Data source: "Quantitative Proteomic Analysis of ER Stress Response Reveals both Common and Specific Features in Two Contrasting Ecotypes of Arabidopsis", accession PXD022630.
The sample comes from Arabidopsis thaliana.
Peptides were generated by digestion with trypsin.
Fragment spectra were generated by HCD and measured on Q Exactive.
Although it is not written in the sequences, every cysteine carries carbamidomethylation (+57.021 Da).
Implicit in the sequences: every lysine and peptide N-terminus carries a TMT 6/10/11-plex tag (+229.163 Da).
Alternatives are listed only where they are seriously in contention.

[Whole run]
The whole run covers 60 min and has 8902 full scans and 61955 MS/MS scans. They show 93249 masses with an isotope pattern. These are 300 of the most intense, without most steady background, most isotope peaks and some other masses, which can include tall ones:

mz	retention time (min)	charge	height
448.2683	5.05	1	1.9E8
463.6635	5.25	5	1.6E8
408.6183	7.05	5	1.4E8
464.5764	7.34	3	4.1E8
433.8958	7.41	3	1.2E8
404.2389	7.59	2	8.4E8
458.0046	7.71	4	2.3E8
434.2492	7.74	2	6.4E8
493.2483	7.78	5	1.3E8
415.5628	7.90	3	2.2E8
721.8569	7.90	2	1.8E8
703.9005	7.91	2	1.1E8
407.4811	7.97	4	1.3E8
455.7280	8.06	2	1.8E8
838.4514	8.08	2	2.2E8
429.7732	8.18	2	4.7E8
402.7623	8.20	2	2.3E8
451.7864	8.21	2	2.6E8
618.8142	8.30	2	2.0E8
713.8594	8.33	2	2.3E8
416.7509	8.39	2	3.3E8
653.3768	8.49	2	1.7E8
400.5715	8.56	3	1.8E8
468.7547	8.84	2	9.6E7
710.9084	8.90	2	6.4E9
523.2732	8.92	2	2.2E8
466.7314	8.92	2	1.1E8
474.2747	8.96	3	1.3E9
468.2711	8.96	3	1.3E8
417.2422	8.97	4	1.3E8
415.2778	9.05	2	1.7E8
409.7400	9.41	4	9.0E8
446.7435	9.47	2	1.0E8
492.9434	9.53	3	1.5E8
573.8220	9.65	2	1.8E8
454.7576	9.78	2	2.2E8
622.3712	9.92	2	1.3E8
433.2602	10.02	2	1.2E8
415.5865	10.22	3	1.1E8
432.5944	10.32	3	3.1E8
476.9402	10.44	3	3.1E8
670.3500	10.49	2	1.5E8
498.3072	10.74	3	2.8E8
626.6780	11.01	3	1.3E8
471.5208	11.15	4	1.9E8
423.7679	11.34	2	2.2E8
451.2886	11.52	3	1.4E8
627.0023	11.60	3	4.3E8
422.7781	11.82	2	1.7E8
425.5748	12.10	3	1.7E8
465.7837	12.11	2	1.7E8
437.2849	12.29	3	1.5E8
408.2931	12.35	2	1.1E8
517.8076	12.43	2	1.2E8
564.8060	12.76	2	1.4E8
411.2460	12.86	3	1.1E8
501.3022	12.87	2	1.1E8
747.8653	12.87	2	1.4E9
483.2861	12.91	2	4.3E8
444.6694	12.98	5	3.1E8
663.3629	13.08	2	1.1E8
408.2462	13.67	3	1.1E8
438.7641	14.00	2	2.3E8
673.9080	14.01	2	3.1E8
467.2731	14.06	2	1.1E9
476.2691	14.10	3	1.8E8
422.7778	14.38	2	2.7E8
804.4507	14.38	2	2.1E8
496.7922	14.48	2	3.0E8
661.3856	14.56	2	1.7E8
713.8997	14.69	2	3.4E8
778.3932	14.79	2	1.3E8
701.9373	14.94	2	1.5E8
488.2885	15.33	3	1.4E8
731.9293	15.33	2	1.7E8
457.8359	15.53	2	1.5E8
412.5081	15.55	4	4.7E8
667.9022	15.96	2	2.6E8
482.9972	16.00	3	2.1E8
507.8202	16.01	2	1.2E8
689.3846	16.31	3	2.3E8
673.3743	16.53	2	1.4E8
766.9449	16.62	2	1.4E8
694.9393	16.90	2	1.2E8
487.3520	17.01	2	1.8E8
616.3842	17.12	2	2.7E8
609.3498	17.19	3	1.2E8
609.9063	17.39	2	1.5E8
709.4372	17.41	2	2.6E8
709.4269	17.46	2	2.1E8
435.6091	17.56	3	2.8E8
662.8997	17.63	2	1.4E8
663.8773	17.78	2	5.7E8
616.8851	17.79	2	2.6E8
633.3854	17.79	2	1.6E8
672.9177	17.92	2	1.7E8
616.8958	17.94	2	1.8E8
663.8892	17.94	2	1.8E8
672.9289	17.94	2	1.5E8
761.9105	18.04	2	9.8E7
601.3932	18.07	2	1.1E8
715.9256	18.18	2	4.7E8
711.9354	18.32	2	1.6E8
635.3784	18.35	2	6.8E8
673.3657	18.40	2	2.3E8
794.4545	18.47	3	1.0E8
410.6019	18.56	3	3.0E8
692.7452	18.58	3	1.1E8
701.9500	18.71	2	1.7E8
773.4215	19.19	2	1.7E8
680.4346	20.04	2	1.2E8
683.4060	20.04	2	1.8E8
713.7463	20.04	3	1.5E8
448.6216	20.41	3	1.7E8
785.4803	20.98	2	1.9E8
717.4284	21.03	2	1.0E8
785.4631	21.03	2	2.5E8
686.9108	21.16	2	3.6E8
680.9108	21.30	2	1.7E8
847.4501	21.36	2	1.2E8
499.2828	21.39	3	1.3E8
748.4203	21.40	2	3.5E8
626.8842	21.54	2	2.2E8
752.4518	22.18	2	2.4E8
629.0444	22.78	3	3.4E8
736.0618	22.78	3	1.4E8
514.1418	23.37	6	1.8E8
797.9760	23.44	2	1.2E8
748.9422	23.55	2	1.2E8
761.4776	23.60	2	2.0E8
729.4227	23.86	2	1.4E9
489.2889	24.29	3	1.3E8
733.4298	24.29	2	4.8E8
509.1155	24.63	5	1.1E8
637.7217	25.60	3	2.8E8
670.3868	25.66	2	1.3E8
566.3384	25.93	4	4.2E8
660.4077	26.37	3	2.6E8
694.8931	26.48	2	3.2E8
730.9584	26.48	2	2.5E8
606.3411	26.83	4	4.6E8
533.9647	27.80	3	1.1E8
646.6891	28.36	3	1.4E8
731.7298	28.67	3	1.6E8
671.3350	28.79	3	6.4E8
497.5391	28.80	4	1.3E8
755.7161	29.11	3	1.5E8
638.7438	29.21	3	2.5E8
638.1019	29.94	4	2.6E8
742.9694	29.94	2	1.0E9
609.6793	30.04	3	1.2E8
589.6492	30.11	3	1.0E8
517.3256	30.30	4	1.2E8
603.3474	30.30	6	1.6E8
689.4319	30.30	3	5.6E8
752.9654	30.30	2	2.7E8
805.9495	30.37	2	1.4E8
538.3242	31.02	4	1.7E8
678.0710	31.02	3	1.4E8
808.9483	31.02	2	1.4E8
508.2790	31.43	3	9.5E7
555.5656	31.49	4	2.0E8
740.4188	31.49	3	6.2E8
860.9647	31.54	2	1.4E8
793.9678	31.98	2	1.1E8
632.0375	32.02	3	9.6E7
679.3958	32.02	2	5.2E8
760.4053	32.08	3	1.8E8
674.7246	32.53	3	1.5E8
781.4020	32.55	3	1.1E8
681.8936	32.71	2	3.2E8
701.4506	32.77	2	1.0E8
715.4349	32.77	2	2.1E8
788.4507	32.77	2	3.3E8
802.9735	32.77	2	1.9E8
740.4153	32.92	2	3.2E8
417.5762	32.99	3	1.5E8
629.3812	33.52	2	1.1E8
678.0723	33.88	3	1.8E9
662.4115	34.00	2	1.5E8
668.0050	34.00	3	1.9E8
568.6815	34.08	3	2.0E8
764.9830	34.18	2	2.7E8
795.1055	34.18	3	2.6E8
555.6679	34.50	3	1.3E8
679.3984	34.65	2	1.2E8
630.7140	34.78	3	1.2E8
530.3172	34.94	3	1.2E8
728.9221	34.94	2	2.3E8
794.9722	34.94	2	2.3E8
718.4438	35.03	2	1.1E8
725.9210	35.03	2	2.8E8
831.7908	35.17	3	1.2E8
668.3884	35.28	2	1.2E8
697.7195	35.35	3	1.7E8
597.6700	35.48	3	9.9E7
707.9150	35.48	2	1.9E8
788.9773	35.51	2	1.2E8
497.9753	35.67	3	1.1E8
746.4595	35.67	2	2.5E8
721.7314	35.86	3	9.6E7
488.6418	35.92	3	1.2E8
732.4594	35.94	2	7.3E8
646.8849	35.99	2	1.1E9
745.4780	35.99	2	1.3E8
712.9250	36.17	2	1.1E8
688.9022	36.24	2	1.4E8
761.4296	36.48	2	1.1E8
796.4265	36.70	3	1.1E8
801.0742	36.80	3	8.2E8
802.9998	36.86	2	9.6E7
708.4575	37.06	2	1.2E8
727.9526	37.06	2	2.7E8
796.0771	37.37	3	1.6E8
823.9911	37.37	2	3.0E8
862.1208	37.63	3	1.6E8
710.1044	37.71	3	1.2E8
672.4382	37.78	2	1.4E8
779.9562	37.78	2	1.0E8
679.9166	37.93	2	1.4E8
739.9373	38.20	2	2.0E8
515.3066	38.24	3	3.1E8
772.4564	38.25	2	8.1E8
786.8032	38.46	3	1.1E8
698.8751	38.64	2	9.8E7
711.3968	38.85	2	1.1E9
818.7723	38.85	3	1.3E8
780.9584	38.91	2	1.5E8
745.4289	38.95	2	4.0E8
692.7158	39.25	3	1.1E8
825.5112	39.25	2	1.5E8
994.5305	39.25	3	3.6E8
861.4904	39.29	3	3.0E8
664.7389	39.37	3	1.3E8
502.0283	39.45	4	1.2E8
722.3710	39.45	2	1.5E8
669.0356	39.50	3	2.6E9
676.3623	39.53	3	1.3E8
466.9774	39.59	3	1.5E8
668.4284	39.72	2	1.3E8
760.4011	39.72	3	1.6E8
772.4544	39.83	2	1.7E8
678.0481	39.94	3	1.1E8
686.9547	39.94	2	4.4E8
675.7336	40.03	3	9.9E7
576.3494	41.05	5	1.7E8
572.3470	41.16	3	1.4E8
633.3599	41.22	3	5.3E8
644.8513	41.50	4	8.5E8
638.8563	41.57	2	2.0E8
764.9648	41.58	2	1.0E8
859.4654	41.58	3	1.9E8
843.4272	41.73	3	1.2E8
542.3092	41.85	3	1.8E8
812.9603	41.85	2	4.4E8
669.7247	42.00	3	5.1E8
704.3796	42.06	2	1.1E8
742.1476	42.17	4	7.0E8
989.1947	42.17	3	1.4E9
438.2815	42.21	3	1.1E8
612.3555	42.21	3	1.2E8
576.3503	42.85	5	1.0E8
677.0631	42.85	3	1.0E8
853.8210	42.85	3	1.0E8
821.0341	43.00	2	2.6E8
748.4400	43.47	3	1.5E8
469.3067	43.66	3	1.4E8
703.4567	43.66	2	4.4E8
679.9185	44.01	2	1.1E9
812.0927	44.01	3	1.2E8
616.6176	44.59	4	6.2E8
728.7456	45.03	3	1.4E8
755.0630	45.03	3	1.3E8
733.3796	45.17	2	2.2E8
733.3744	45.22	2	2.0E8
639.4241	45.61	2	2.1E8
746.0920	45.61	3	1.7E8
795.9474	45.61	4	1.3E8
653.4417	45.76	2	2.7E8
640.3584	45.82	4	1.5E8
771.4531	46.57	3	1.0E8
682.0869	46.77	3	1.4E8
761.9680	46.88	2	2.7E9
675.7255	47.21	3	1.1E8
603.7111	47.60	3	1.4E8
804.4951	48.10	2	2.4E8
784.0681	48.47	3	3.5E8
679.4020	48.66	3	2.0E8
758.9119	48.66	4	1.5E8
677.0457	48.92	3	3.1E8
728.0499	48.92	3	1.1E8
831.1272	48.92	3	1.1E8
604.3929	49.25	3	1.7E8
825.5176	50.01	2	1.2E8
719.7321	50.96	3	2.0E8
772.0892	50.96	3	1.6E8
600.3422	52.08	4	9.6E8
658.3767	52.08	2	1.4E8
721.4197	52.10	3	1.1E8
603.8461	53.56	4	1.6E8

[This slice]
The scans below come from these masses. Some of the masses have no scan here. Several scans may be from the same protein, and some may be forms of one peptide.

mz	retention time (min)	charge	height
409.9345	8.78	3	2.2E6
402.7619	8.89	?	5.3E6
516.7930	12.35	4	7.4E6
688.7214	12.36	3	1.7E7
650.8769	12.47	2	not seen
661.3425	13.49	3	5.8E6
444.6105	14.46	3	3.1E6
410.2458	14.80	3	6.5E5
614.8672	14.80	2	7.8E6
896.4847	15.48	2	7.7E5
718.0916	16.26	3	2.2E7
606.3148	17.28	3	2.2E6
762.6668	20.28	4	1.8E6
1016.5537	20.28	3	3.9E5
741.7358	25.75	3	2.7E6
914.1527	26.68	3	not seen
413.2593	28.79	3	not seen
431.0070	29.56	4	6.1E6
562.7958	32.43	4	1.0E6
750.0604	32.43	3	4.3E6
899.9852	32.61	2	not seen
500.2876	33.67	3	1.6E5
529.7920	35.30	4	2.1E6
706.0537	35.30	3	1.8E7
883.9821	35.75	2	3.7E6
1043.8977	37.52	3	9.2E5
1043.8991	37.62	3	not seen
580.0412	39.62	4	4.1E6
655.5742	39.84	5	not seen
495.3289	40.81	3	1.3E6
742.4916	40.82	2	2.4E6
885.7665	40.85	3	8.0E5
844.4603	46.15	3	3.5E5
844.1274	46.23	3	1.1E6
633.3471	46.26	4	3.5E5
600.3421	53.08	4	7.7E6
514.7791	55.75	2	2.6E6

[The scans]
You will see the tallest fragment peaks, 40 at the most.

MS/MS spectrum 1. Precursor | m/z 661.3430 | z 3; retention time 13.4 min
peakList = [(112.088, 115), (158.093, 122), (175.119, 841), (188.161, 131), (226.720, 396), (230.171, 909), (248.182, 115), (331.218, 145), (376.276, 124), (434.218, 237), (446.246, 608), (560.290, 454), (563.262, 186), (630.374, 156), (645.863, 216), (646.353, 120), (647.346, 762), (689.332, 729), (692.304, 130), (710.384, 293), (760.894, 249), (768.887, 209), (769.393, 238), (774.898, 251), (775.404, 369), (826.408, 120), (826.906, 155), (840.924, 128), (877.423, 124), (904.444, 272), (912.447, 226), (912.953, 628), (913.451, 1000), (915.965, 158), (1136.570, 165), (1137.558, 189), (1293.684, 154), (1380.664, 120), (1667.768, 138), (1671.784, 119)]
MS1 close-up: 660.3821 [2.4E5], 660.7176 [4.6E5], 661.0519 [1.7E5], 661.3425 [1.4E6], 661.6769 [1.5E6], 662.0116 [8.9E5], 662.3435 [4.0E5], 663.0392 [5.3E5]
Proposed sequence: TDNEPFKEEMQR (confident)
From: Beta-galactosidase 8 (BGAL8, Q9SCV4)
Peaks accounted for: 175.119 y1, 434.218 y3, 563.262 y4, 692.304 y5, 1293.684 y8, 647.346 y8²⁺, 768.887 y10²⁺, 826.408 y11²⁺, 331.218 b1, 446.246 b2, 560.290 b3, 689.332 b4, 645.863 b7²⁺, 710.384 b8²⁺, 774.898 b9²⁺, 904.444 b11²⁺, 158.093 y1-NH3, 112.088 R-NH3 immonium, 230.171 whole tag, 769.393 y10²⁺ 13C, 775.404 b9²⁺ 13C, 826.906 y11²⁺ 13C

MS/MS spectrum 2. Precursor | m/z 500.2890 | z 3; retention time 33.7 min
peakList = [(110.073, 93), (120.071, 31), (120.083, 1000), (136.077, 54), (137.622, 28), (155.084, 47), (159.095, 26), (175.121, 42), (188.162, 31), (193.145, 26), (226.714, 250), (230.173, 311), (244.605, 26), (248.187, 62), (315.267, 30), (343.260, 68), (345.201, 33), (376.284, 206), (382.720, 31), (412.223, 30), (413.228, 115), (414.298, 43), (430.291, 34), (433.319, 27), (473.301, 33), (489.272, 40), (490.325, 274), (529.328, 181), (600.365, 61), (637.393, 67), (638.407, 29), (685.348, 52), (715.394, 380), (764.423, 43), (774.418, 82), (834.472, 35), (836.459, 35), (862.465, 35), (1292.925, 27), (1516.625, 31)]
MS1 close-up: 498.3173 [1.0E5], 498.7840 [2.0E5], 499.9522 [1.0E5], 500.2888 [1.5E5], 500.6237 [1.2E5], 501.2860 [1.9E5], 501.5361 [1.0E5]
Proposed sequence: LADADFFNK (confident)
From: Small acidic protein 1 (SMAP1, Q9T0H2)
Peaks accounted for: 376.284 y1, 490.325 y2, 637.393 y3, 343.260 b1, 414.298 b2, 529.328 b3, 600.365 b4, 715.394 b5, 862.465 b6, 473.301 y2-NH3, 315.267 a1, 834.472 a6, 120.083 F immonium, 230.173 whole tag, 638.407 y3 13C

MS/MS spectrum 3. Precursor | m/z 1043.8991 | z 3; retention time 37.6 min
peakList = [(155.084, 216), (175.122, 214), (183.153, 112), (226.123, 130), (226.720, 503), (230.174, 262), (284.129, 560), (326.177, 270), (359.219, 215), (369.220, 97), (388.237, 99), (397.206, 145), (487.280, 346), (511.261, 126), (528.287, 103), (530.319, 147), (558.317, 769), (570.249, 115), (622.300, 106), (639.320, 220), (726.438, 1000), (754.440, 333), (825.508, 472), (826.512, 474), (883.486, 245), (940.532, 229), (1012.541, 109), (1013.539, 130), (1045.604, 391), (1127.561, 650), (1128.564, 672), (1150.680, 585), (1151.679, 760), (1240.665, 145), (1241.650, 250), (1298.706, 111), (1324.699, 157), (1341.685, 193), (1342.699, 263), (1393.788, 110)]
Proposed sequence: EQAPVEEDITPGELNQPIDVPQLNVR (confident)
From: hypothetical protein (At2g45010, A0A178VV31)
Peaks accounted for: 175.122 y1, 388.237 y3, 726.438 y6, 825.508 y7, 940.532 y8, 1150.680 y10, 359.219 b1, 487.280 b2, 558.317 b3, 754.440 b5, 883.486 b6, 1012.541 b7, 1127.561 b8, 1341.685 b10, 530.319 a3, 155.084 int(PG), 226.123 int(QP), 284.129 int(PGE), 326.177 int(PVE), 369.220 int(ITPG), 511.261 int(PGELN), 570.249 int(PVEED), 639.320 int(PGELNQ), 230.174 whole tag, 826.512 y7 13C, 1013.539 b7 13C, 1128.564 b8 13C, 1151.679 y10 13C, 1342.699 b10 13C

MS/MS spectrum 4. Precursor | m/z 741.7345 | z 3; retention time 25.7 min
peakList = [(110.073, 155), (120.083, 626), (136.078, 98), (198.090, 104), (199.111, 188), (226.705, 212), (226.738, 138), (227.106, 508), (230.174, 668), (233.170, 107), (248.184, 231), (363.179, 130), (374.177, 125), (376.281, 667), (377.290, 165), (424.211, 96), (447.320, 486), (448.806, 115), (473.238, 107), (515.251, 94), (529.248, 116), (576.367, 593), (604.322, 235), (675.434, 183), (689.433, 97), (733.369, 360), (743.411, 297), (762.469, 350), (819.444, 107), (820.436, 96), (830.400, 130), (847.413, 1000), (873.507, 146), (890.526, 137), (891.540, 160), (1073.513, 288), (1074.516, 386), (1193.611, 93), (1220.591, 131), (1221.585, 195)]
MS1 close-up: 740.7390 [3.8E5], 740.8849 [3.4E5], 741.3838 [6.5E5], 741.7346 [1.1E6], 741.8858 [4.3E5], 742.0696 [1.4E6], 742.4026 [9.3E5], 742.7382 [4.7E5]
Proposed sequence: SGTEENPEFIQSVEAK (confident)
From: Rhodanese-like domain-containing protein 14, chloroplastic (At4g27700, Q94A65)
Peaks accounted for: 376.281 y1, 447.320 y2, 576.367 y3, 675.434 y4, 762.469 y5, 890.526 y6, 604.322 b4, 733.369 b5, 847.413 b6, 1073.513 b8, 1220.591 b9, 873.507 y6-NH3, 199.111 int(PE-CO), 227.106 int(PE), 374.177 int(PEF), 120.083 F immonium, 230.174 whole tag, 377.290 y1 13C, 1074.516 b8 13C, 1221.585 b9 13C

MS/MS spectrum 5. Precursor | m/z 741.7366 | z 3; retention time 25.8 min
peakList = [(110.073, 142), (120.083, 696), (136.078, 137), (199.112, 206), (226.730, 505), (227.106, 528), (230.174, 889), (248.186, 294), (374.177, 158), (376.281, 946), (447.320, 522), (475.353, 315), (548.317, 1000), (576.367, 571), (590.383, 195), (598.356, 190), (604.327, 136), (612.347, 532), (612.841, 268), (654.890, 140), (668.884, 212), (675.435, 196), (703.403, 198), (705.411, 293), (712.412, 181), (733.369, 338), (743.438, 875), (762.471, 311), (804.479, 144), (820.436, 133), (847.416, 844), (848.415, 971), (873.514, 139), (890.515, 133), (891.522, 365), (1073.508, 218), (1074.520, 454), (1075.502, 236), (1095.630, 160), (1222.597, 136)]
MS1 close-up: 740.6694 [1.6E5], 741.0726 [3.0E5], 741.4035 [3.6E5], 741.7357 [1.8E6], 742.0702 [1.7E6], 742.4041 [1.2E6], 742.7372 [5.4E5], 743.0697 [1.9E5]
Same precursor as scan 4 and at about the same time. Recurring here: scan 4's b6, b8, y1, y2, y3, y4, y5 and y6.
Proposed sequence: SGTEENPEFIQSVEAK (confident)
From: Rhodanese-like domain-containing protein 14, chloroplastic (At4g27700, Q94A65)
Peaks accounted for: 376.281 y1, 447.320 y2, 576.367 y3, 675.435 y4, 762.471 y5, 890.515 y6, 604.327 b4, 733.369 b5, 847.416 b6, 1073.508 b8, 873.514 y6-NH3, 374.177 int(PEF), 120.083 F immonium, 230.174 whole tag

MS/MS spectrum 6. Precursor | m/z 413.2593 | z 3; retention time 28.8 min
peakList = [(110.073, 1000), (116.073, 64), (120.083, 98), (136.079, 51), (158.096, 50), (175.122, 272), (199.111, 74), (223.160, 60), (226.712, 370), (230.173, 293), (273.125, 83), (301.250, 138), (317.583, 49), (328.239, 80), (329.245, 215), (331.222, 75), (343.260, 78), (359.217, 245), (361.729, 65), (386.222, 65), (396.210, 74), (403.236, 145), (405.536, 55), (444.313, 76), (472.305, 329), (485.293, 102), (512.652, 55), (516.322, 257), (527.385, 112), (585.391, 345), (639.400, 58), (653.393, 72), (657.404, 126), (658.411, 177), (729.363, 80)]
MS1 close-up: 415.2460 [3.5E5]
Proposed sequence: EILHLLDR (confident)
From: Smr domain-containing protein (AN1_LOCUS5513, A0A654EMT5)
Peaks accounted for: 175.122 y1, 403.236 y3, 516.322 y4, 359.217 b1, 472.305 b2, 585.391 b3, 361.729 b4²⁺, 158.096 y1-NH3, 273.125 y2-NH3, 331.222 a1, 444.313 a2, 110.073 H immonium, 230.173 whole tag

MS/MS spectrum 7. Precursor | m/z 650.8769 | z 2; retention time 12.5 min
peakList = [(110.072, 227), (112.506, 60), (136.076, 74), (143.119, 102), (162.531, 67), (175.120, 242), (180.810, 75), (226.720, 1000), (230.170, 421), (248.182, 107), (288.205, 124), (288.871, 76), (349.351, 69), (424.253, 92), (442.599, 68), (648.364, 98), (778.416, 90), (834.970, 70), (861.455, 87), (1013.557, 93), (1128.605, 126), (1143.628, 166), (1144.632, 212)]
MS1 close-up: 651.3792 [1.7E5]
Proposed sequence: none found

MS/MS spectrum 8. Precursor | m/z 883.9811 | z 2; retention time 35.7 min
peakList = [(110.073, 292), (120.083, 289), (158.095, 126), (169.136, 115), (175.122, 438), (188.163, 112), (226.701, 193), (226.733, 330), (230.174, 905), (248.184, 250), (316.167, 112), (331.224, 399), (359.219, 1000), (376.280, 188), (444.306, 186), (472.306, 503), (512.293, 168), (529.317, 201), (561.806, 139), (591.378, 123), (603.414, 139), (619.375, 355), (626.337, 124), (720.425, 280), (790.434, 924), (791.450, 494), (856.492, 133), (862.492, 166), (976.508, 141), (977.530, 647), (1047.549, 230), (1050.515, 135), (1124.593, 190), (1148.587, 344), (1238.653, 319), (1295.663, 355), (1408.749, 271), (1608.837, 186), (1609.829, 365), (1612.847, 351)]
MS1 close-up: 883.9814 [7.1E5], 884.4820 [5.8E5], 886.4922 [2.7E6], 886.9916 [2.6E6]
Proposed sequence: ELFTAADFNPVSAR (confident)
From: RRM domain-containing protein (AXX17_At2g31980, A0A178W0G5)
Peaks accounted for: 175.122 y1, 529.317 y5, 790.434 y7, 976.508 y9, 1047.549 y10, 1148.587 y11, 1295.663 y12, 1408.749 y13, 359.219 b1, 472.306 b2, 619.375 b3, 720.425 b4, 791.450 b5, 862.492 b6, 977.530 b7, 1124.593 b8, 1238.653 b9, 158.095 y1-NH3, 316.167 y3-NH3, 512.293 y5-NH3, 626.337 y6-NH3, 331.224 a1, 444.306 a2, 591.378 a3, 120.083 F immonium, 230.174 whole tag

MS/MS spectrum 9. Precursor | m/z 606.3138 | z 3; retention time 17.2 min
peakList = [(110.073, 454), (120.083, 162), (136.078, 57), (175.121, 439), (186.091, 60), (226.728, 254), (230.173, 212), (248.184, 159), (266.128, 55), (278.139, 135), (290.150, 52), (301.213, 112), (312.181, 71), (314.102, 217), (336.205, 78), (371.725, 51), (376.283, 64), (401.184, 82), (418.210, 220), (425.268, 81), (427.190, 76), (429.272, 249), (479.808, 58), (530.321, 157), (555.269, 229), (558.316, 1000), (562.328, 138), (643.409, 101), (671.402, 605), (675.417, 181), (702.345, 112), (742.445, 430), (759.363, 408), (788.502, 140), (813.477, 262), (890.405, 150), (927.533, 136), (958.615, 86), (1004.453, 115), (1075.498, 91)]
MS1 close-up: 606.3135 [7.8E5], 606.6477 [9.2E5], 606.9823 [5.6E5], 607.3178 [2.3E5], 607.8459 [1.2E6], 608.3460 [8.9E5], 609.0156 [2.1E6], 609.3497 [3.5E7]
Proposed sequence: AQELAANMGFHQDR (confident)
From: Protein RDM16 (RDM16, Q9C7E7)
Peaks accounted for: 175.121 y1, 290.150 y2, 418.210 y3, 555.269 y4, 278.139 y4²⁺, 702.345 y5, 759.363 y6, 890.405 y7, 1004.453 y8, 1075.498 y9, 301.213 b1, 429.272 b2, 558.316 b3, 671.402 b4, 742.445 b5, 813.477 b6, 401.184 y3-NH3, 530.321 a3, 643.409 a4, 186.091 int(AN), 266.128 int(HQ), 110.073 H immonium, 120.083 F immonium, 230.173 whole tag

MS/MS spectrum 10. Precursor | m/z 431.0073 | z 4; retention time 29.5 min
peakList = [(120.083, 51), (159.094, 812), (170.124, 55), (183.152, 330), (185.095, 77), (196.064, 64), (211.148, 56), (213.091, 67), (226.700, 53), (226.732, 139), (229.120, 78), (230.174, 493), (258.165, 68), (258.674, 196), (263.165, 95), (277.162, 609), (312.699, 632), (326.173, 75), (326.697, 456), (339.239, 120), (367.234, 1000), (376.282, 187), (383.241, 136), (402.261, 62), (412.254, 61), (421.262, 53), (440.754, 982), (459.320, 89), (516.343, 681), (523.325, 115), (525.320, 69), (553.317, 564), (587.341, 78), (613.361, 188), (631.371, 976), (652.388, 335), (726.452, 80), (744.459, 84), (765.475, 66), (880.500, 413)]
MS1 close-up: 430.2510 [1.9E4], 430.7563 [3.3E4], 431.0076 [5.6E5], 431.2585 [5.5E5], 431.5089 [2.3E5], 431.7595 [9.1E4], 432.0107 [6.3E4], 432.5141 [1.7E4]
Proposed sequence: HWVLDPIDGT[Dehydrated]K (fairly confident)
From: 3'(2'),5'-bisphosphate nucleotidase 1 (SAL1, Q42546)
Peaks accounted for: 376.282 y1, 459.320 y2, 516.343 y3, 258.674 y3²⁺, 631.371 y4, 744.459 y5, 421.262 y6²⁺, 367.234 b1, 553.317 b2, 277.162 b2²⁺, 652.388 b3, 326.697 b3²⁺, 765.475 b4, 383.241 b4²⁺, 880.500 b5, 440.754 b5²⁺, 613.361 y4-H2O, 726.452 y5-H2O, 412.254 y6-H2O²⁺, 339.239 a1, 525.320 a2, 183.152 int(PI-CO), 185.095 int(DP-CO), 211.148 int(PI), 213.091 int(DP), 229.120 int(LD), 326.173 int(LDP), 159.094 W immonium, 230.174 whole tag

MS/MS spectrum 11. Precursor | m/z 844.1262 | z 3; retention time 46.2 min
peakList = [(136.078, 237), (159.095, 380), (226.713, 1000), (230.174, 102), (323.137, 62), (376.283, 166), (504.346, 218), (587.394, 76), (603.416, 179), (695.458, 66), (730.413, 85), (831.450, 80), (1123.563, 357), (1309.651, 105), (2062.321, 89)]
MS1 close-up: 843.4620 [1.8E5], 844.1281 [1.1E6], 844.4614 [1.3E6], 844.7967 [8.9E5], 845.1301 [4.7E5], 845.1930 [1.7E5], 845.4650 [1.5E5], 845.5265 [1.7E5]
Proposed sequence: DGLSQTYEWYLENVVQK (fairly confident)
From: Putative GDP-L-fucose synthase 2 (GER2, Q9LMU0)
Peaks accounted for: 376.283 y1, 504.346 y2, 603.416 y3, 730.413 b5, 831.450 b6, 1123.563 b8, 1309.651 b9, 136.078 Y immonium, 159.095 W immonium, 230.174 whole tag

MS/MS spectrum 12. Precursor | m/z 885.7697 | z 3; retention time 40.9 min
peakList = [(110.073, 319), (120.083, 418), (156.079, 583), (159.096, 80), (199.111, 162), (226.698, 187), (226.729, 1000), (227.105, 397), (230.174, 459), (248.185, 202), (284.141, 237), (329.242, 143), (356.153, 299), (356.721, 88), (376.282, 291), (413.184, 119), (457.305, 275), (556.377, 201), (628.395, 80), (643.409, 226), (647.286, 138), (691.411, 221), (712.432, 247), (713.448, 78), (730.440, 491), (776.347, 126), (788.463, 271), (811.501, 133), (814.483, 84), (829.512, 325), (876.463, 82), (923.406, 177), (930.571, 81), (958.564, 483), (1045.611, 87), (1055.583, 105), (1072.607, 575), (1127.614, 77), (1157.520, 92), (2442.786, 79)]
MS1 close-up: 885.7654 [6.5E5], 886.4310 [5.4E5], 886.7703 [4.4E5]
Proposed sequence: VQVSSVENPEEASFFESFEGAH (confident)
From: 3'(2'),5'-bisphosphate nucleotidase 1 (SAL1, Q42546)
Peaks accounted for: 156.079 y1, 284.141 y3, 413.184 y4, 647.286 y6, 776.347 y7, 923.406 y8, 1157.520 y10, 329.242 b1, 457.305 b2, 556.377 b3, 643.409 b4, 730.440 b5, 829.512 b6, 958.564 b7, 1072.607 b8, 712.432 b5-H2O, 811.501 b6-H2O, 1055.583 b8-NH3, 930.571 a7, 199.111 int(PE-CO), 227.105 int(PE), 356.153 int(PEE), 110.073 H immonium, 120.083 F immonium, 230.174 whole tag

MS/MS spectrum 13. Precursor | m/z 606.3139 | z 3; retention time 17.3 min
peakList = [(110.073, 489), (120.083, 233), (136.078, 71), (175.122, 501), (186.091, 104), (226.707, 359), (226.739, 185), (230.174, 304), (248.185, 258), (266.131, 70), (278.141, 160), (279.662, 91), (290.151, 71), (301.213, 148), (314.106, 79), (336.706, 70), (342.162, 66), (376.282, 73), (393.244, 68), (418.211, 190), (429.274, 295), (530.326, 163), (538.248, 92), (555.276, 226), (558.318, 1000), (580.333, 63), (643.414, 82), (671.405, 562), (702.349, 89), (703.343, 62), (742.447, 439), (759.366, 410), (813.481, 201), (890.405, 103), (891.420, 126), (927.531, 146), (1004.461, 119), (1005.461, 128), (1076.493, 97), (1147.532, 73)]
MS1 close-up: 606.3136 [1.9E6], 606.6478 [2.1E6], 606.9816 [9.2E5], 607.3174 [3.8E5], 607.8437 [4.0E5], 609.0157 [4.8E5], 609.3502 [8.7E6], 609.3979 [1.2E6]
The same precursor as scan 9 and at about the same time. Shared peaks include that scan's y2, y3, y4, y4²⁺, y5, y6, y7 and y8.
Proposed sequence: AQELAANMGFHQDR (confident)
From: Protein RDM16 (RDM16, Q9C7E7)
Peaks accounted for: 175.122 y1, 290.151 y2, 418.211 y3, 555.276 y4, 278.141 y4²⁺, 702.349 y5, 759.366 y6, 890.405 y7, 1004.461 y8, 538.248 y9²⁺, 301.213 b1, 429.274 b2, 558.318 b3, 671.405 b4, 742.447 b5, 813.481 b6, 927.531 b7, 530.326 a3, 643.414 a4, 186.091 int(AN), 266.131 int(HQ), 342.162 int(GFH), 110.073 H immonium, 120.083 F immonium, 230.174 whole tag, 703.343 y5 13C, 1005.461 y8 13C

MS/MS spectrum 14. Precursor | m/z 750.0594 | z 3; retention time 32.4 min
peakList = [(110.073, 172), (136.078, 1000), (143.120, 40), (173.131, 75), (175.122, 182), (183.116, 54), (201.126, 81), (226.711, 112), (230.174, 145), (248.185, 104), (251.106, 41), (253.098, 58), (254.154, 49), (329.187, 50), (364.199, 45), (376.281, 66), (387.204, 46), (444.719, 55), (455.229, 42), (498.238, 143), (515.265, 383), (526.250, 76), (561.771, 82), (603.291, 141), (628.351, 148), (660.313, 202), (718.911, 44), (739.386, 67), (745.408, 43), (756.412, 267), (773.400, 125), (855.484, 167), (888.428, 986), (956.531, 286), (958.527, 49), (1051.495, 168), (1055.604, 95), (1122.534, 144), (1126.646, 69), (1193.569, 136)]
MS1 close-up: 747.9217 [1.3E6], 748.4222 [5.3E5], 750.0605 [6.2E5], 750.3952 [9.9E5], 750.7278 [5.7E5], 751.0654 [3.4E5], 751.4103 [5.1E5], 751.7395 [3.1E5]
Proposed sequence: EEDGIDYAAVTVQLPGGER (confident)
From: Oxygen-evolving enhancer protein 1-2, chloroplastic (PSBO2, Q9S841) (or a close relative)
Peaks accounted for: 175.122 y1, 515.265 y5, 628.351 y6, 756.412 y7, 855.484 y8, 956.531 y9, 1055.604 y10, 1126.646 y11, 603.291 b3, 660.313 b4, 773.400 b5, 888.428 b6, 1051.495 b7, 1122.534 b8, 1193.569 b9, 498.238 y5-NH3, 739.386 y7-NH3, 745.408 a5, 173.131 int(VT-CO), 183.116 int(VT-H2O), 201.126 int(VT), 329.187 int(TVQ), 136.078 Y immonium, 230.174 whole tag

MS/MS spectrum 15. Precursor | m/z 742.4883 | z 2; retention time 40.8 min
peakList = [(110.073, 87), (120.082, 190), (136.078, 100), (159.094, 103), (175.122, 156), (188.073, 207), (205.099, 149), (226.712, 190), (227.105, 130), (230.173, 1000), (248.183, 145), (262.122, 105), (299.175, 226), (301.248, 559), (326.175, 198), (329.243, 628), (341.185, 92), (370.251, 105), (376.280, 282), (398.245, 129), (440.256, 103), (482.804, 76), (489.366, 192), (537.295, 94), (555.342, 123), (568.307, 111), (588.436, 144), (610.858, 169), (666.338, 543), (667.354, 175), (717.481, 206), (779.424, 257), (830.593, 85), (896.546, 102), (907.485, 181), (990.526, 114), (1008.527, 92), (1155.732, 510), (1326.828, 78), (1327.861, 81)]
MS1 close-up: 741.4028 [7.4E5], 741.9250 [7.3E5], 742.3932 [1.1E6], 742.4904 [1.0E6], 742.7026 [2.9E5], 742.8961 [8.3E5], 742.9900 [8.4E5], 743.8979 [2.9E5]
Proposed sequence: VPEVIEVLK (confident)
From: Pentatricopeptide repeat-containing protein At5g09450, mitochondrial (At5g09450, Q94B59)
Peaks accounted for: 376.280 y1, 489.366 y2, 588.436 y3, 717.481 y4, 1155.732 y8, 329.243 b1, 555.342 b3, 896.546 b6, 301.248 a1, 326.175 int(PEV), 568.307 int(PEVIE), 230.173 whole tag

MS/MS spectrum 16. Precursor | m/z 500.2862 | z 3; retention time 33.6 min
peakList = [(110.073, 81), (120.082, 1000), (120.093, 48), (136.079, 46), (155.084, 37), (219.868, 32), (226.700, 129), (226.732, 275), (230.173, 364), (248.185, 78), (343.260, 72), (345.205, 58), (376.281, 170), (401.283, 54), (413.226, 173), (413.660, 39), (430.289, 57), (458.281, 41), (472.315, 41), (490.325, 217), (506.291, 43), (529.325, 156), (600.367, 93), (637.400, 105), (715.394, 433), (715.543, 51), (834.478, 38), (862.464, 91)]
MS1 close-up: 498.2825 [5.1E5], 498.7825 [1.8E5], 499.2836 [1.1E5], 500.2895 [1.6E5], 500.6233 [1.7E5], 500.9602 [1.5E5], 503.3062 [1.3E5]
Same precursor as scan 2 and at about the same time. Shared peaks include that scan's b1, b3, b4, b5, b6, y1, y2 and y3.
Proposed sequence: LADADFFNK (confident)
From: Small acidic protein 1 (SMAP1, Q9T0H2)
Peaks accounted for: 376.281 y1, 490.325 y2, 637.400 y3, 343.260 b1, 529.325 b3, 600.367 b4, 715.394 b5, 862.464 b6, 472.315 y2-H2O, 834.478 a6, 120.082 F immonium, 230.173 whole tag

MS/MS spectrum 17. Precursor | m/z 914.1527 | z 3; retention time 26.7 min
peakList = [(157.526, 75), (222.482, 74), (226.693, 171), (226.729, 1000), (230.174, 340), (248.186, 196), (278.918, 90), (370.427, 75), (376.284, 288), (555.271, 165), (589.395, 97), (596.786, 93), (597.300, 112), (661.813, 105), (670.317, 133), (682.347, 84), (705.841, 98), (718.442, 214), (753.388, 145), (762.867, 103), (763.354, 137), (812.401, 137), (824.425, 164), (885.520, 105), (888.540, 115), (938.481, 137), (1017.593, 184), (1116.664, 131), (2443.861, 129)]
Proposed sequence: DHEAAANGNTEANVVEAVENVK selected as M+1 (confident)
From: Srp40 C-terminal domain-containing protein (At5g57120, A0A178UMD7)
Peaks accounted for: 376.284 y1, 589.395 y3, 718.442 y4, 888.540 y6, 1017.593 y7, 1116.664 y8, 682.347 b4, 753.388 b5, 824.425 b6, 938.481 b7, 555.271 b9²⁺, 670.317 b11²⁺, 705.841 b12²⁺, 762.867 b13²⁺, 812.401 b14²⁺, 596.786 b10-H2O²⁺, 661.813 b11-NH3²⁺, 230.174 whole tag

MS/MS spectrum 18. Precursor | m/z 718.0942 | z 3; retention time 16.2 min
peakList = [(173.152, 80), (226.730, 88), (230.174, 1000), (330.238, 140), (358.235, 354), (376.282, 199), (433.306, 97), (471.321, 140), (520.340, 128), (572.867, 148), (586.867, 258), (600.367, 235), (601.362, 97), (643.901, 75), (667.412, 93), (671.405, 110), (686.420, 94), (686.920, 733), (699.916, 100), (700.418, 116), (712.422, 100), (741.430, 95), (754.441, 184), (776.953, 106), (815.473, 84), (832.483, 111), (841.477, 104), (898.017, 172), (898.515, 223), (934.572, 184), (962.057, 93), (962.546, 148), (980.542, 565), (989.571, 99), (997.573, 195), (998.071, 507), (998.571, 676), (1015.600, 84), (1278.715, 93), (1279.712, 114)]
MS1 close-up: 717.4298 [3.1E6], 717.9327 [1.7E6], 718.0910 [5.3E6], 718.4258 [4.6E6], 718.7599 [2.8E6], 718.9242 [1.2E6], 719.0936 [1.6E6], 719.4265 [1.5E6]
Proposed sequence: QLEASGKPESFSGK (confident)
From: Oxygen-evolving enhancer protein 1-2, chloroplastic (PSBO2, Q9S841)
Peaks accounted for: 376.282 y1, 433.306 y2, 520.340 y3, 667.412 y4, 754.441 y5, 980.542 y7, 741.430 y10²⁺, 776.953 y11²⁺, 841.477 y12²⁺, 898.017 y13²⁺, 358.235 b1, 471.321 b2, 600.367 b3, 671.405 b4, 586.867 b7²⁺, 699.916 b9²⁺, 330.238 a1, 712.422 precursor-NH3³⁺, 230.174 whole tag, 601.362 b3 13C, 700.418 b9²⁺ 13C, 898.515 y13²⁺ 13C

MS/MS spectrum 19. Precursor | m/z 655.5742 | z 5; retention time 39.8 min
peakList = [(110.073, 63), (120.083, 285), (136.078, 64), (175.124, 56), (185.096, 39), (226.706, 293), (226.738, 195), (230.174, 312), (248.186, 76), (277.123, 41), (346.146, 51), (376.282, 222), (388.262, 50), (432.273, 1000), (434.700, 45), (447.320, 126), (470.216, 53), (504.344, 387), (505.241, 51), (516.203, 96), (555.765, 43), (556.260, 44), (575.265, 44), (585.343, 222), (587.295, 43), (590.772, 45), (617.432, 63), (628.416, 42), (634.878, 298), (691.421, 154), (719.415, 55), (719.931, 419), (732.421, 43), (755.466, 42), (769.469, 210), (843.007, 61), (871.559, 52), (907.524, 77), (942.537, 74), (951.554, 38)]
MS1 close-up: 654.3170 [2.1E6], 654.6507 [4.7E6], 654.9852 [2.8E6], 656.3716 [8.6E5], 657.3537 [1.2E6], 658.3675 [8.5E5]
Proposed sequence: SKPET[Dehydrated]GEVIGVFESLQPSDTDLGAK (tentative) or S[Dehydrated]KPETGEVIGVFESLQPSDTDLGAK (doubtful) or SKPETGE[Dehydrated]VIGVFESLQPSDTDLGAK (doubtful) or SKPE[Dehydrated]TGEVIGVFESLQPSDTDLGAK (doubtful)
Positional isomers that this scan does not fully resolve.
From: Oxygen-evolving enhancer protein 1-2, chloroplastic (PSBO2, Q9S841) (or a close relative)
Fragments explained for the leading candidate: 376.282 y1, 447.320 y2, 504.344 y3, 617.432 y4, 585.343 b7²⁺, 634.878 b8²⁺, 691.421 b9²⁺, 719.931 b10²⁺, 769.469 b11²⁺, 843.007 b12²⁺, 907.524 b13²⁺, 942.537 b14-NH3²⁺, 185.096 int(PS), 277.123 int(FE), 516.203 int(PSDTD), 120.083 F immonium, 230.174 whole tag

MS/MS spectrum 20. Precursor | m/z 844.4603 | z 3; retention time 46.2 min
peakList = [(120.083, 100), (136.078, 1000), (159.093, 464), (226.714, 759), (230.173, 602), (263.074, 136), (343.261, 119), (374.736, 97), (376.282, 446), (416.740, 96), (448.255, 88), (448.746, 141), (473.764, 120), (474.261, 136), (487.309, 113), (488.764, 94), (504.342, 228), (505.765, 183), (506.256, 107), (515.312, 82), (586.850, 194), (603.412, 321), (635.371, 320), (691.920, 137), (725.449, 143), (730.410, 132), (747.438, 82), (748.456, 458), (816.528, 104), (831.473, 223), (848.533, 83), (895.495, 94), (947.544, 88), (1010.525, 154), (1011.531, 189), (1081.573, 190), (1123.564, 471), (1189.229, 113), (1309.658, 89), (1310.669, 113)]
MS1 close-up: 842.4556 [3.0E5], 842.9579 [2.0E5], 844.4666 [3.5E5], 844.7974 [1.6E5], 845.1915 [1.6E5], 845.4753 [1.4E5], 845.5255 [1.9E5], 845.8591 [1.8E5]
Proposed sequence: DGLSQTYEWYLENVVQK selected as M+1 (confident)
From: Putative GDP-L-fucose synthase 2 (GER2, Q9LMU0)
Peaks accounted for: 376.282 y1, 504.342 y2, 603.412 y3, 816.528 y5, 515.312 b3, 730.410 b5, 1123.564 b8, 1309.658 b9, 487.309 a3, 136.078 Y immonium, 159.093 W immonium, 230.173 whole tag, 1310.669 b9 13C

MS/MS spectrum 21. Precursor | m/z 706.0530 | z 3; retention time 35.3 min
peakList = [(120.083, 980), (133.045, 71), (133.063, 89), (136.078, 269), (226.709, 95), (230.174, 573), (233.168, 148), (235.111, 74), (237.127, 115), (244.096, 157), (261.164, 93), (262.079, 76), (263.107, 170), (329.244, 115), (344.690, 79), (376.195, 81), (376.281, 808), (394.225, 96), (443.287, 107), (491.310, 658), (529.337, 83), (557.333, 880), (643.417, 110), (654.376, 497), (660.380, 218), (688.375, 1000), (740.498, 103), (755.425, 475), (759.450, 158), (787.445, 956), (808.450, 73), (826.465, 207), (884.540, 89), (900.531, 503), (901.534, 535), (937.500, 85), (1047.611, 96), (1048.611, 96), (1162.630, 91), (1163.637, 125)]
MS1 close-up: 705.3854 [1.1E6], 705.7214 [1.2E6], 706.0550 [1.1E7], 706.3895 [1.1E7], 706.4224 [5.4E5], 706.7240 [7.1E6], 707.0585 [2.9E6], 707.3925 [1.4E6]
Proposed sequence: VNNMVLFDQATYDK (confident)
From: Small ribosomal subunit protein eS25z (RPS25A, Q9SIW5) (or a close relative)
Peaks accounted for: 376.281 y1, 491.310 y2, 654.376 y3, 755.425 y4, 826.465 y5, 329.244 b1, 443.287 b2, 557.333 b3, 688.375 b4, 787.445 b5, 900.531 b6, 1047.611 b7, 1162.630 b8, 808.450 y5-H2O, 937.500 y6-NH3, 529.337 a3, 660.380 a4, 759.450 a5, 233.168 int(LF-CO), 235.111 int(FD-CO), 244.096 int(DQ), 261.164 int(LF), 263.107 int(FD), 376.195 int(LFD), 120.083 F immonium, 136.078 Y immonium, 230.174 whole tag, 901.534 b6 13C, 1048.611 b7 13C, 1163.637 b8 13C

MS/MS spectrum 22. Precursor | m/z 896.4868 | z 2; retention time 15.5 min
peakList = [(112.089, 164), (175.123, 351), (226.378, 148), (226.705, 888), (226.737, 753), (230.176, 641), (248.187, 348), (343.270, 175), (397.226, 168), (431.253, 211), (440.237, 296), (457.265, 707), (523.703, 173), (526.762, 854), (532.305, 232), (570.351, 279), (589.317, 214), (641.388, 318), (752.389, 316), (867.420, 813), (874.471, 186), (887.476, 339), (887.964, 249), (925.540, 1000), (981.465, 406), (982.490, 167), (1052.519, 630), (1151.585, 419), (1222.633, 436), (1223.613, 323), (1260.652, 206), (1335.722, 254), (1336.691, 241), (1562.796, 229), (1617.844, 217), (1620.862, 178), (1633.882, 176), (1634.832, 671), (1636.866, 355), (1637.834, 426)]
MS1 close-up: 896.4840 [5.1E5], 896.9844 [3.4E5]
Proposed sequence: GGSTGYDNAVALPAGGR (confident)
From: Oxygen-evolving enhancer protein 1-2, chloroplastic (PSBO2, Q9S841) (or a close relative)
Peaks accounted for: 175.123 y1, 457.265 y5, 570.351 y6, 641.388 y7, 925.540 y10, 1260.652 y13, 431.253 b3, 532.305 b4, 589.317 b5, 752.389 b6, 867.420 b7, 981.465 b8, 1052.519 b9, 1151.585 b10, 1222.633 b11, 1335.722 b12, 1617.844 b16, 440.237 y5-NH3, 887.476 precursor-H2O²⁺, 887.964 precursor-NH3²⁺, 112.089 R-NH3 immonium, 230.176 whole tag

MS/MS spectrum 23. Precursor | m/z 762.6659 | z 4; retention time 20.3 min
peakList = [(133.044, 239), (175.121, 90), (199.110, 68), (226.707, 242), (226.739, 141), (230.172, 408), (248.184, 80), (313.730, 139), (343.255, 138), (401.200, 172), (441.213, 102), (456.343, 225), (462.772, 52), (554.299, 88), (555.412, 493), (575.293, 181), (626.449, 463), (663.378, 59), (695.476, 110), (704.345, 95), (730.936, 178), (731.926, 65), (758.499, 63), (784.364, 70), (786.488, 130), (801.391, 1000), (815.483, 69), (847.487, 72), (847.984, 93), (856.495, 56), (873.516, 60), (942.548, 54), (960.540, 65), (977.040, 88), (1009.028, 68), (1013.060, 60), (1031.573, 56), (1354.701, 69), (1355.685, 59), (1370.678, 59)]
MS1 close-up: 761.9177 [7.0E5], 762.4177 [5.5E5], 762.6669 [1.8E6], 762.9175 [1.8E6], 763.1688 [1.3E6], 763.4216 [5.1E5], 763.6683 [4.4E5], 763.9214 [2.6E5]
Proposed sequence: IIVACSSAGTM[Oxidation]KPTQNLPEGQQSR (confident)
From: Rhodanese-like domain-containing protein 14, chloroplastic (At4g27700, Q94A65)
Peaks accounted for: 175.121 y1, 575.293 y5, 704.345 y6, 801.391 y7, 401.200 y7²⁺, 1354.701 y12, 856.495 y13²⁺, 1009.028 y16²⁺, 343.255 b1, 456.343 b2, 555.412 b3, 626.449 b4, 786.488 b5, 873.516 b6, 960.540 b7, 1031.573 b8, 847.487 b12²⁺, 784.364 y7-NH3, 977.040 y16-CH4SO²⁺, 942.548 b7-H2O, 199.110 int(PT), 441.213 int(PTQN), 554.299 int(PTQNL), 663.378 int(GTM[Oxidation]K), 133.044 C(cam) immonium, 230.172 whole tag, 847.984 b12²⁺ 13C, 1355.685 y12 13C

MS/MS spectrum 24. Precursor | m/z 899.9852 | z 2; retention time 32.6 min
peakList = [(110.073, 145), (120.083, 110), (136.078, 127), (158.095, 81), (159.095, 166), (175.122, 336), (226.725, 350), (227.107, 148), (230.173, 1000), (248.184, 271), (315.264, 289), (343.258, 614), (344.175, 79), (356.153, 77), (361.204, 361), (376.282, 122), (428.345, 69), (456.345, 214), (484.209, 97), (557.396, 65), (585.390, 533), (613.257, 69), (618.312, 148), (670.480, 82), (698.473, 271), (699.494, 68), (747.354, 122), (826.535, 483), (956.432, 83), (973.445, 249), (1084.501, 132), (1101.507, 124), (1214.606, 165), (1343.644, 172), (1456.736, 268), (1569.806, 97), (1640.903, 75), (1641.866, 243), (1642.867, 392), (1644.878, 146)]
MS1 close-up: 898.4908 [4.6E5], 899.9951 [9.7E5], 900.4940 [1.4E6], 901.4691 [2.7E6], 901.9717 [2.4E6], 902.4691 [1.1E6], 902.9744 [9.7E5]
Proposed sequence: LIEIQPEEQEWR (confident)
From: Uncharacterized protein T22P11_180 (T22P11_180, Q9LZ43)
Peaks accounted for: 175.122 y1, 361.204 y2, 618.312 y4, 747.354 y5, 973.445 y7, 1101.507 y8, 1214.606 y9, 1343.644 y10, 1456.736 y11, 343.258 b1, 456.345 b2, 585.390 b3, 698.473 b4, 826.535 b5, 158.095 y1-NH3, 344.175 y2-NH3, 956.432 y7-NH3, 1084.501 y8-NH3, 315.264 a1, 428.345 a2, 557.396 a3, 670.480 a4, 227.107 int(PE), 356.153 int(PEE), 484.209 int(QPEE), 613.257 int(PEEQE), 159.095 W immonium, 230.173 whole tag

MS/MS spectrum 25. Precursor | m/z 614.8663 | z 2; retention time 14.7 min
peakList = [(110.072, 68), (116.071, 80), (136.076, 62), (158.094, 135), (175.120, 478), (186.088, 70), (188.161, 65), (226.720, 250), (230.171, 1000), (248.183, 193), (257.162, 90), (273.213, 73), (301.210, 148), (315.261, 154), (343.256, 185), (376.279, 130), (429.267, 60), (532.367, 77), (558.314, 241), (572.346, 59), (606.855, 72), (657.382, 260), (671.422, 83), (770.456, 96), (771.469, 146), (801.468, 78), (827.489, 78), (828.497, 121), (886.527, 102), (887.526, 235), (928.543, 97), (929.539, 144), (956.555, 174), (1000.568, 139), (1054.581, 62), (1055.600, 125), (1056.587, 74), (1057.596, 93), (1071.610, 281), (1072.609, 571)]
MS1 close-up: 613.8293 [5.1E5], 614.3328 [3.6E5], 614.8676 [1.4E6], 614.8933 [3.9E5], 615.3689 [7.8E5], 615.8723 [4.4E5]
Proposed sequence: AQEVLGQVR (fairly confident)
From: Srp40 C-terminal domain-containing protein (At5g57120, A0A178UMD7)
Peaks accounted for: 175.120 y1, 572.346 y5, 671.422 y6, 928.543 y8, 301.210 b1, 429.267 b2, 558.314 b3, 657.382 b4, 770.456 b5, 827.489 b6, 158.094 y1-NH3, 257.162 y2-NH3, 273.213 a1, 230.171 whole tag

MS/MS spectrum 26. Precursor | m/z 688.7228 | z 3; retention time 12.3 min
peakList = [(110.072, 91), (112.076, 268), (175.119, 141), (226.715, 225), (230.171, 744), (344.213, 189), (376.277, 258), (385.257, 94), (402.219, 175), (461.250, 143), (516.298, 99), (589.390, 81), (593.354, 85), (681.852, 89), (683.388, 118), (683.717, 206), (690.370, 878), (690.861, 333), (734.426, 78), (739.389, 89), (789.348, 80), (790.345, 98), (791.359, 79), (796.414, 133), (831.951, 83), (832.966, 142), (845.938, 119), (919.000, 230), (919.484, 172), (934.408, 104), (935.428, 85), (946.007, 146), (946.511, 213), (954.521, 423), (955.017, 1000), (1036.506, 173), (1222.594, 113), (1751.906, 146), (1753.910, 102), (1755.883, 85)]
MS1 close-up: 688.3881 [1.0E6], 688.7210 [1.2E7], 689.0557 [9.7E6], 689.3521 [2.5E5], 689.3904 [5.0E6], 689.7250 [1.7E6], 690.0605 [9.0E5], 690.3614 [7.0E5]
Proposed sequence: GDEEELSKENVK (fairly confident)
From: Oxygen-evolving enhancer protein 1-2, chloroplastic (PSBO2, Q9S841)
Peaks accounted for: 376.277 y1, 589.390 y3, 402.219 b2, 789.348 b5, 230.171 whole tag

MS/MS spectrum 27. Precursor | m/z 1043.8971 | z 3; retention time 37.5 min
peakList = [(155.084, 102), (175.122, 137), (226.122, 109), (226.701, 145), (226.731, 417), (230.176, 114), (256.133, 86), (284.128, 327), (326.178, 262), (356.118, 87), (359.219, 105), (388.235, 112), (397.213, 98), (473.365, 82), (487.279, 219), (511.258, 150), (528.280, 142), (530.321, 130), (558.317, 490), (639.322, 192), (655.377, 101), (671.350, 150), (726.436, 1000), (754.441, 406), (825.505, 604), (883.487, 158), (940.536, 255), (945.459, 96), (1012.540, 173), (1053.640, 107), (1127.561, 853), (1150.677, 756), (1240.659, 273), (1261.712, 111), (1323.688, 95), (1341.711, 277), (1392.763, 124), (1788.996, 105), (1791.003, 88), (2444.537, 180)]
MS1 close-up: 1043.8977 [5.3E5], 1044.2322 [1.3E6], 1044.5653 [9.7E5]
The same precursor as scan 3 and at about the same time. The peaks in common include that scan's b8, b10, y1, y3, y6, y7, y8 and y10.
Proposed sequence: EQAPVEEDITPGELNQPIDVPQLNVR (confident)
From: hypothetical protein (At2g45010, A0A178VV31)
Peaks accounted for: 175.122 y1, 388.235 y3, 726.436 y6, 825.505 y7, 940.536 y8, 1150.677 y10, 1392.763 y12, 1788.996 y16, 359.219 b1, 487.279 b2, 558.317 b3, 655.377 b4, 754.441 b5, 883.487 b6, 1012.540 b7, 1127.561 b8, 1240.659 b9, 1341.711 b10, 1261.712 y11-NH3, 1323.688 b10-H2O, 530.321 a3, 155.084 int(PG), 226.122 int(QP), 256.133 int(TPG), 284.128 int(PGE), 326.178 int(PVE), 397.213 int(APVE), 511.258 int(PGELN), 639.322 int(PGELNQ), 230.176 whole tag

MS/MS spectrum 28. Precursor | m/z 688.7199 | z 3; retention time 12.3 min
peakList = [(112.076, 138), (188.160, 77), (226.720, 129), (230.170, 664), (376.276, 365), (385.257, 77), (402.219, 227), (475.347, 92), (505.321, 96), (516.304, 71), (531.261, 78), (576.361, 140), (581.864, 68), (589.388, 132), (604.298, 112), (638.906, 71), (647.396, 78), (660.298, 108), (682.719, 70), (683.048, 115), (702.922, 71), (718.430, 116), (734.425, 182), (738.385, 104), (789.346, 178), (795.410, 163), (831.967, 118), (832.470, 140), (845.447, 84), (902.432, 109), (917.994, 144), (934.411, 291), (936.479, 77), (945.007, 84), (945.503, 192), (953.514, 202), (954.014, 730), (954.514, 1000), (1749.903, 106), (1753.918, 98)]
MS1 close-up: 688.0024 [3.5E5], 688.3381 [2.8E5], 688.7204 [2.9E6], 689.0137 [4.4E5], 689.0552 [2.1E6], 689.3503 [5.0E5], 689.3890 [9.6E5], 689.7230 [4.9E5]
Same precursor as scan 26 and at about the same time. Recurring here: scan 26's b2, b5, y1 and y3.
Proposed sequence: GDEEELSKENVK (fairly confident)
From: Oxygen-evolving enhancer protein 1-2, chloroplastic (PSBO2, Q9S841)
Peaks accounted for: 376.276 y1, 475.347 y2, 589.388 y3, 718.430 y4, 581.864 y6²⁺, 702.922 y8²⁺, 831.967 y10²⁺, 402.219 b2, 531.261 b3, 660.298 b4, 789.346 b5, 902.432 b6, 738.385 b9²⁺, 795.410 b10²⁺, 682.719 precursor-H2O³⁺, 683.048 precursor-NH3³⁺, 230.170 whole tag, 832.470 y10²⁺ 13C

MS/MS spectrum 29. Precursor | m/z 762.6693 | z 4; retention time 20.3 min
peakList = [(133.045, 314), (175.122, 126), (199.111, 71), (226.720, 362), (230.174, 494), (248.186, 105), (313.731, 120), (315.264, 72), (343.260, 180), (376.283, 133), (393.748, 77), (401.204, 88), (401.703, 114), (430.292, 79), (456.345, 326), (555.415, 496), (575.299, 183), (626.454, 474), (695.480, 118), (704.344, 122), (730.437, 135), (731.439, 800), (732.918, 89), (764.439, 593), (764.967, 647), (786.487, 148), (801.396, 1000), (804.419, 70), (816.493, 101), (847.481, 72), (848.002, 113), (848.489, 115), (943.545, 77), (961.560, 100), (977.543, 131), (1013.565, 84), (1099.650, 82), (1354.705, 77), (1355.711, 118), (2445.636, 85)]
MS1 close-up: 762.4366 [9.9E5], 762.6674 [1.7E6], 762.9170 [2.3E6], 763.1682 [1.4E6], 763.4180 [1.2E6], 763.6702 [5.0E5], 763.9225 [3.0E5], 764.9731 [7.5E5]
Same precursor as scan 23 and at about the same time. Recurring here: scan 23's b5, b12²⁺, y1, y5, y6, y7, y7²⁺ and y12.
Proposed sequence: IIVACSSAGTM[Oxidation]KPTQNLPEGQQSR (fairly confident)
From: Rhodanese-like domain-containing protein 14, chloroplastic (At4g27700, Q94A65)
Peaks accounted for: 175.122 y1, 575.299 y5, 704.344 y6, 801.396 y7, 401.204 y7²⁺, 1354.705 y12, 343.260 b1, 456.345 b2, 555.415 b3, 626.454 b4, 786.487 b5, 847.481 b12²⁺, 315.264 a1, 133.045 C(cam) immonium, 230.174 whole tag, 1355.711 y12 13C

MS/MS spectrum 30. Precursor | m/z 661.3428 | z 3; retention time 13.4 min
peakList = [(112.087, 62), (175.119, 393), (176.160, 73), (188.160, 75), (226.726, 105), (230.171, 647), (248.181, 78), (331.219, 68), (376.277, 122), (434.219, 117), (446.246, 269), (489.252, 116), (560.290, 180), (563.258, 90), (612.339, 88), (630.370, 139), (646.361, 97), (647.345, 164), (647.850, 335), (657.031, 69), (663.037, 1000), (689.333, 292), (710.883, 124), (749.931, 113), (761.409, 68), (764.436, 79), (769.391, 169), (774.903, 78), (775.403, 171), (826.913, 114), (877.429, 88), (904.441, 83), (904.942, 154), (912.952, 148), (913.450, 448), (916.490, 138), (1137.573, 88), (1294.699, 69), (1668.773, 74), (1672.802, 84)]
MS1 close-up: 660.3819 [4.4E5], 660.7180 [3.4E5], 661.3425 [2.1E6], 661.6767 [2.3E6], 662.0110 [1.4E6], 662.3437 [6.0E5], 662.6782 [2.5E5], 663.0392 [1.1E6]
Same precursor as scan 1 and at about the same time. Recurring here: scan 1's b2, b3, b4, b9²⁺, y1, y3, y4 and y8²⁺.
Proposed sequence: TDNEPFKEEMQR (confident)
From: Beta-galactosidase 8 (BGAL8, Q9SCV4)
Peaks accounted for: 175.119 y1, 434.219 y3, 563.258 y4, 647.345 y8²⁺, 331.219 b1, 446.246 b2, 560.290 b3, 689.333 b4, 774.903 b9²⁺, 112.087 R-NH3 immonium, 230.171 whole tag

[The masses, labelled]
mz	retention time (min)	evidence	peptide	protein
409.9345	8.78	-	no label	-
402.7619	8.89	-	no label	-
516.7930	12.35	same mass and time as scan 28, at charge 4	GDEEELSKENVK	PSBO2
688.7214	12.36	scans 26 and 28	GDEEELSKENVK	PSBO2
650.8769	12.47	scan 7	no label	-
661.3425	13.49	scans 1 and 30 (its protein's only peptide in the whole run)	TDNEPFKEEMQR	BGAL8 (rests on one peptide)
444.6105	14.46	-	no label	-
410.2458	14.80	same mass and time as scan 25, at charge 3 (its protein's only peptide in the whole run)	AQEVLGQVR	Srp40 C-terminal domain-containing protein (A0A178UMD7) (rests on one peptide)
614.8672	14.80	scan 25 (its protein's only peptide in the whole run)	AQEVLGQVR	Srp40 C-terminal domain-containing protein (A0A178UMD7) (rests on one peptide)
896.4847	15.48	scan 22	GGSTGYDNAVALPAGGR	PSBO2 (or a close relative)
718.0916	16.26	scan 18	QLEASGKPESFSGK	PSBO2
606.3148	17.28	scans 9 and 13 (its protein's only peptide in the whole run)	AQELAANMGFHQDR	RDM16 (rests on one peptide)
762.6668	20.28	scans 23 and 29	IIVACSSAGTM[Oxidation]KPTQNLPEGQQSR	At4g27700
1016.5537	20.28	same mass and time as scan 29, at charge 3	IIVACSSAGTM[Oxidation]KPTQNLPEGQQSR	At4g27700
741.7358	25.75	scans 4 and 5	SGTEENPEFIQSVEAK	At4g27700
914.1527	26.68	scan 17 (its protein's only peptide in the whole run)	DHEAAANGNTEANVVEAVENVK selected as M+1	Srp40 C-terminal domain-containing protein (A0A178UMD7) (rests on one peptide)
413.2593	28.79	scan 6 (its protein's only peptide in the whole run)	EILHLLDR	Smr domain-containing protein (A0A654EMT5) (rests on one peptide)
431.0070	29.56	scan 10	HWVLDPIDGT[Dehydrated]K	SAL1
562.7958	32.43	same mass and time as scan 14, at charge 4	EEDGIDYAAVTVQLPGGER	PSBO2 (or a close relative)
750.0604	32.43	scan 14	EEDGIDYAAVTVQLPGGER	PSBO2 (or a close relative)
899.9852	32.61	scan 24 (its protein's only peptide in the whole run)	LIEIQPEEQEWR	Uncharacterized protein T22P11_180 (Q9LZ43) (rests on one peptide)
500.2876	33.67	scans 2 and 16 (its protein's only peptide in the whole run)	LADADFFNK	SMAP1 (rests on one peptide)
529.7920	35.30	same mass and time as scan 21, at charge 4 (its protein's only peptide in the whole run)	VNNMVLFDQATYDK	RPS25A (or a close relative) (rests on one peptide)
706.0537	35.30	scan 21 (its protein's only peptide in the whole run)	VNNMVLFDQATYDK	RPS25A (or a close relative) (rests on one peptide)
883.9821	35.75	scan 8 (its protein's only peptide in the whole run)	ELFTAADFNPVSAR	RRM domain-containing protein (A0A178W0G5) (rests on one peptide)
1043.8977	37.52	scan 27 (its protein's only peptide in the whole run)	EQAPVEEDITPGELNQPIDVPQLNVR	hypothetical protein (A0A178VV31) (rests on one peptide)
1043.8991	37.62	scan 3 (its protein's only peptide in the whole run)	EQAPVEEDITPGELNQPIDVPQLNVR	hypothetical protein (A0A178VV31) (rests on one peptide)
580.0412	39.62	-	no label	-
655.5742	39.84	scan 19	SKPET[Dehydrated]GEVIGVFESLQPSDTDLGAK (site uncertain)	PSBO2 (or a close relative)
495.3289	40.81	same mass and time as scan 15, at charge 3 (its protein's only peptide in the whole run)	VPEVIEVLK	At5g09450 (rests on one peptide)
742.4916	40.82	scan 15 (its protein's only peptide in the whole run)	VPEVIEVLK	At5g09450 (rests on one peptide)
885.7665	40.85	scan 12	VQVSSVENPEEASFFESFEGAH	SAL1
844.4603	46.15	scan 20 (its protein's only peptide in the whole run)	DGLSQTYEWYLENVVQK selected as M+1	GER2 (rests on one peptide)
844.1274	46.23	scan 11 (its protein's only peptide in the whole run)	DGLSQTYEWYLENVVQK	GER2 (rests on one peptide)
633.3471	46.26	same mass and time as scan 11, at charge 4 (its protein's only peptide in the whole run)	DGLSQTYEWYLENVVQK	GER2 (rests on one peptide)
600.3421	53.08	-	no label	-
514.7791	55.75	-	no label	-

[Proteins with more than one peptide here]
- Scans 4, 5, 23 and 29: 2 peptides of Rhodanese-like domain-containing protein 14, chloroplastic (At4g27700, Q94A65). These scans cover residues 140-155 and 162-185 of its 224 residues.
- Scans 10 and 12: 2 peptides of 3'(2'),5'-bisphosphate nucleotidase 1 (SAL1, Q42546). These scans cover residues 130-140 and 214-235 of its 353 residues.
- Scans 14, 18, 19, 22, 26 and 28: 5 peptides of Oxygen-evolving enhancer protein 1-2, chloroplastic (PSBO2, Q9S841). These scans cover residues 189-207, 216-229, 247-275 and 291-315 of its 331 residues. 3 of the peptides could also come from a close relative.
- Scans 17 and 25: 2 peptides of Srp40 C-terminal domain-containing protein (At5g57120, A0A178UMD7). These scans cover residues 68-89 and 285-293 of its 330 residues.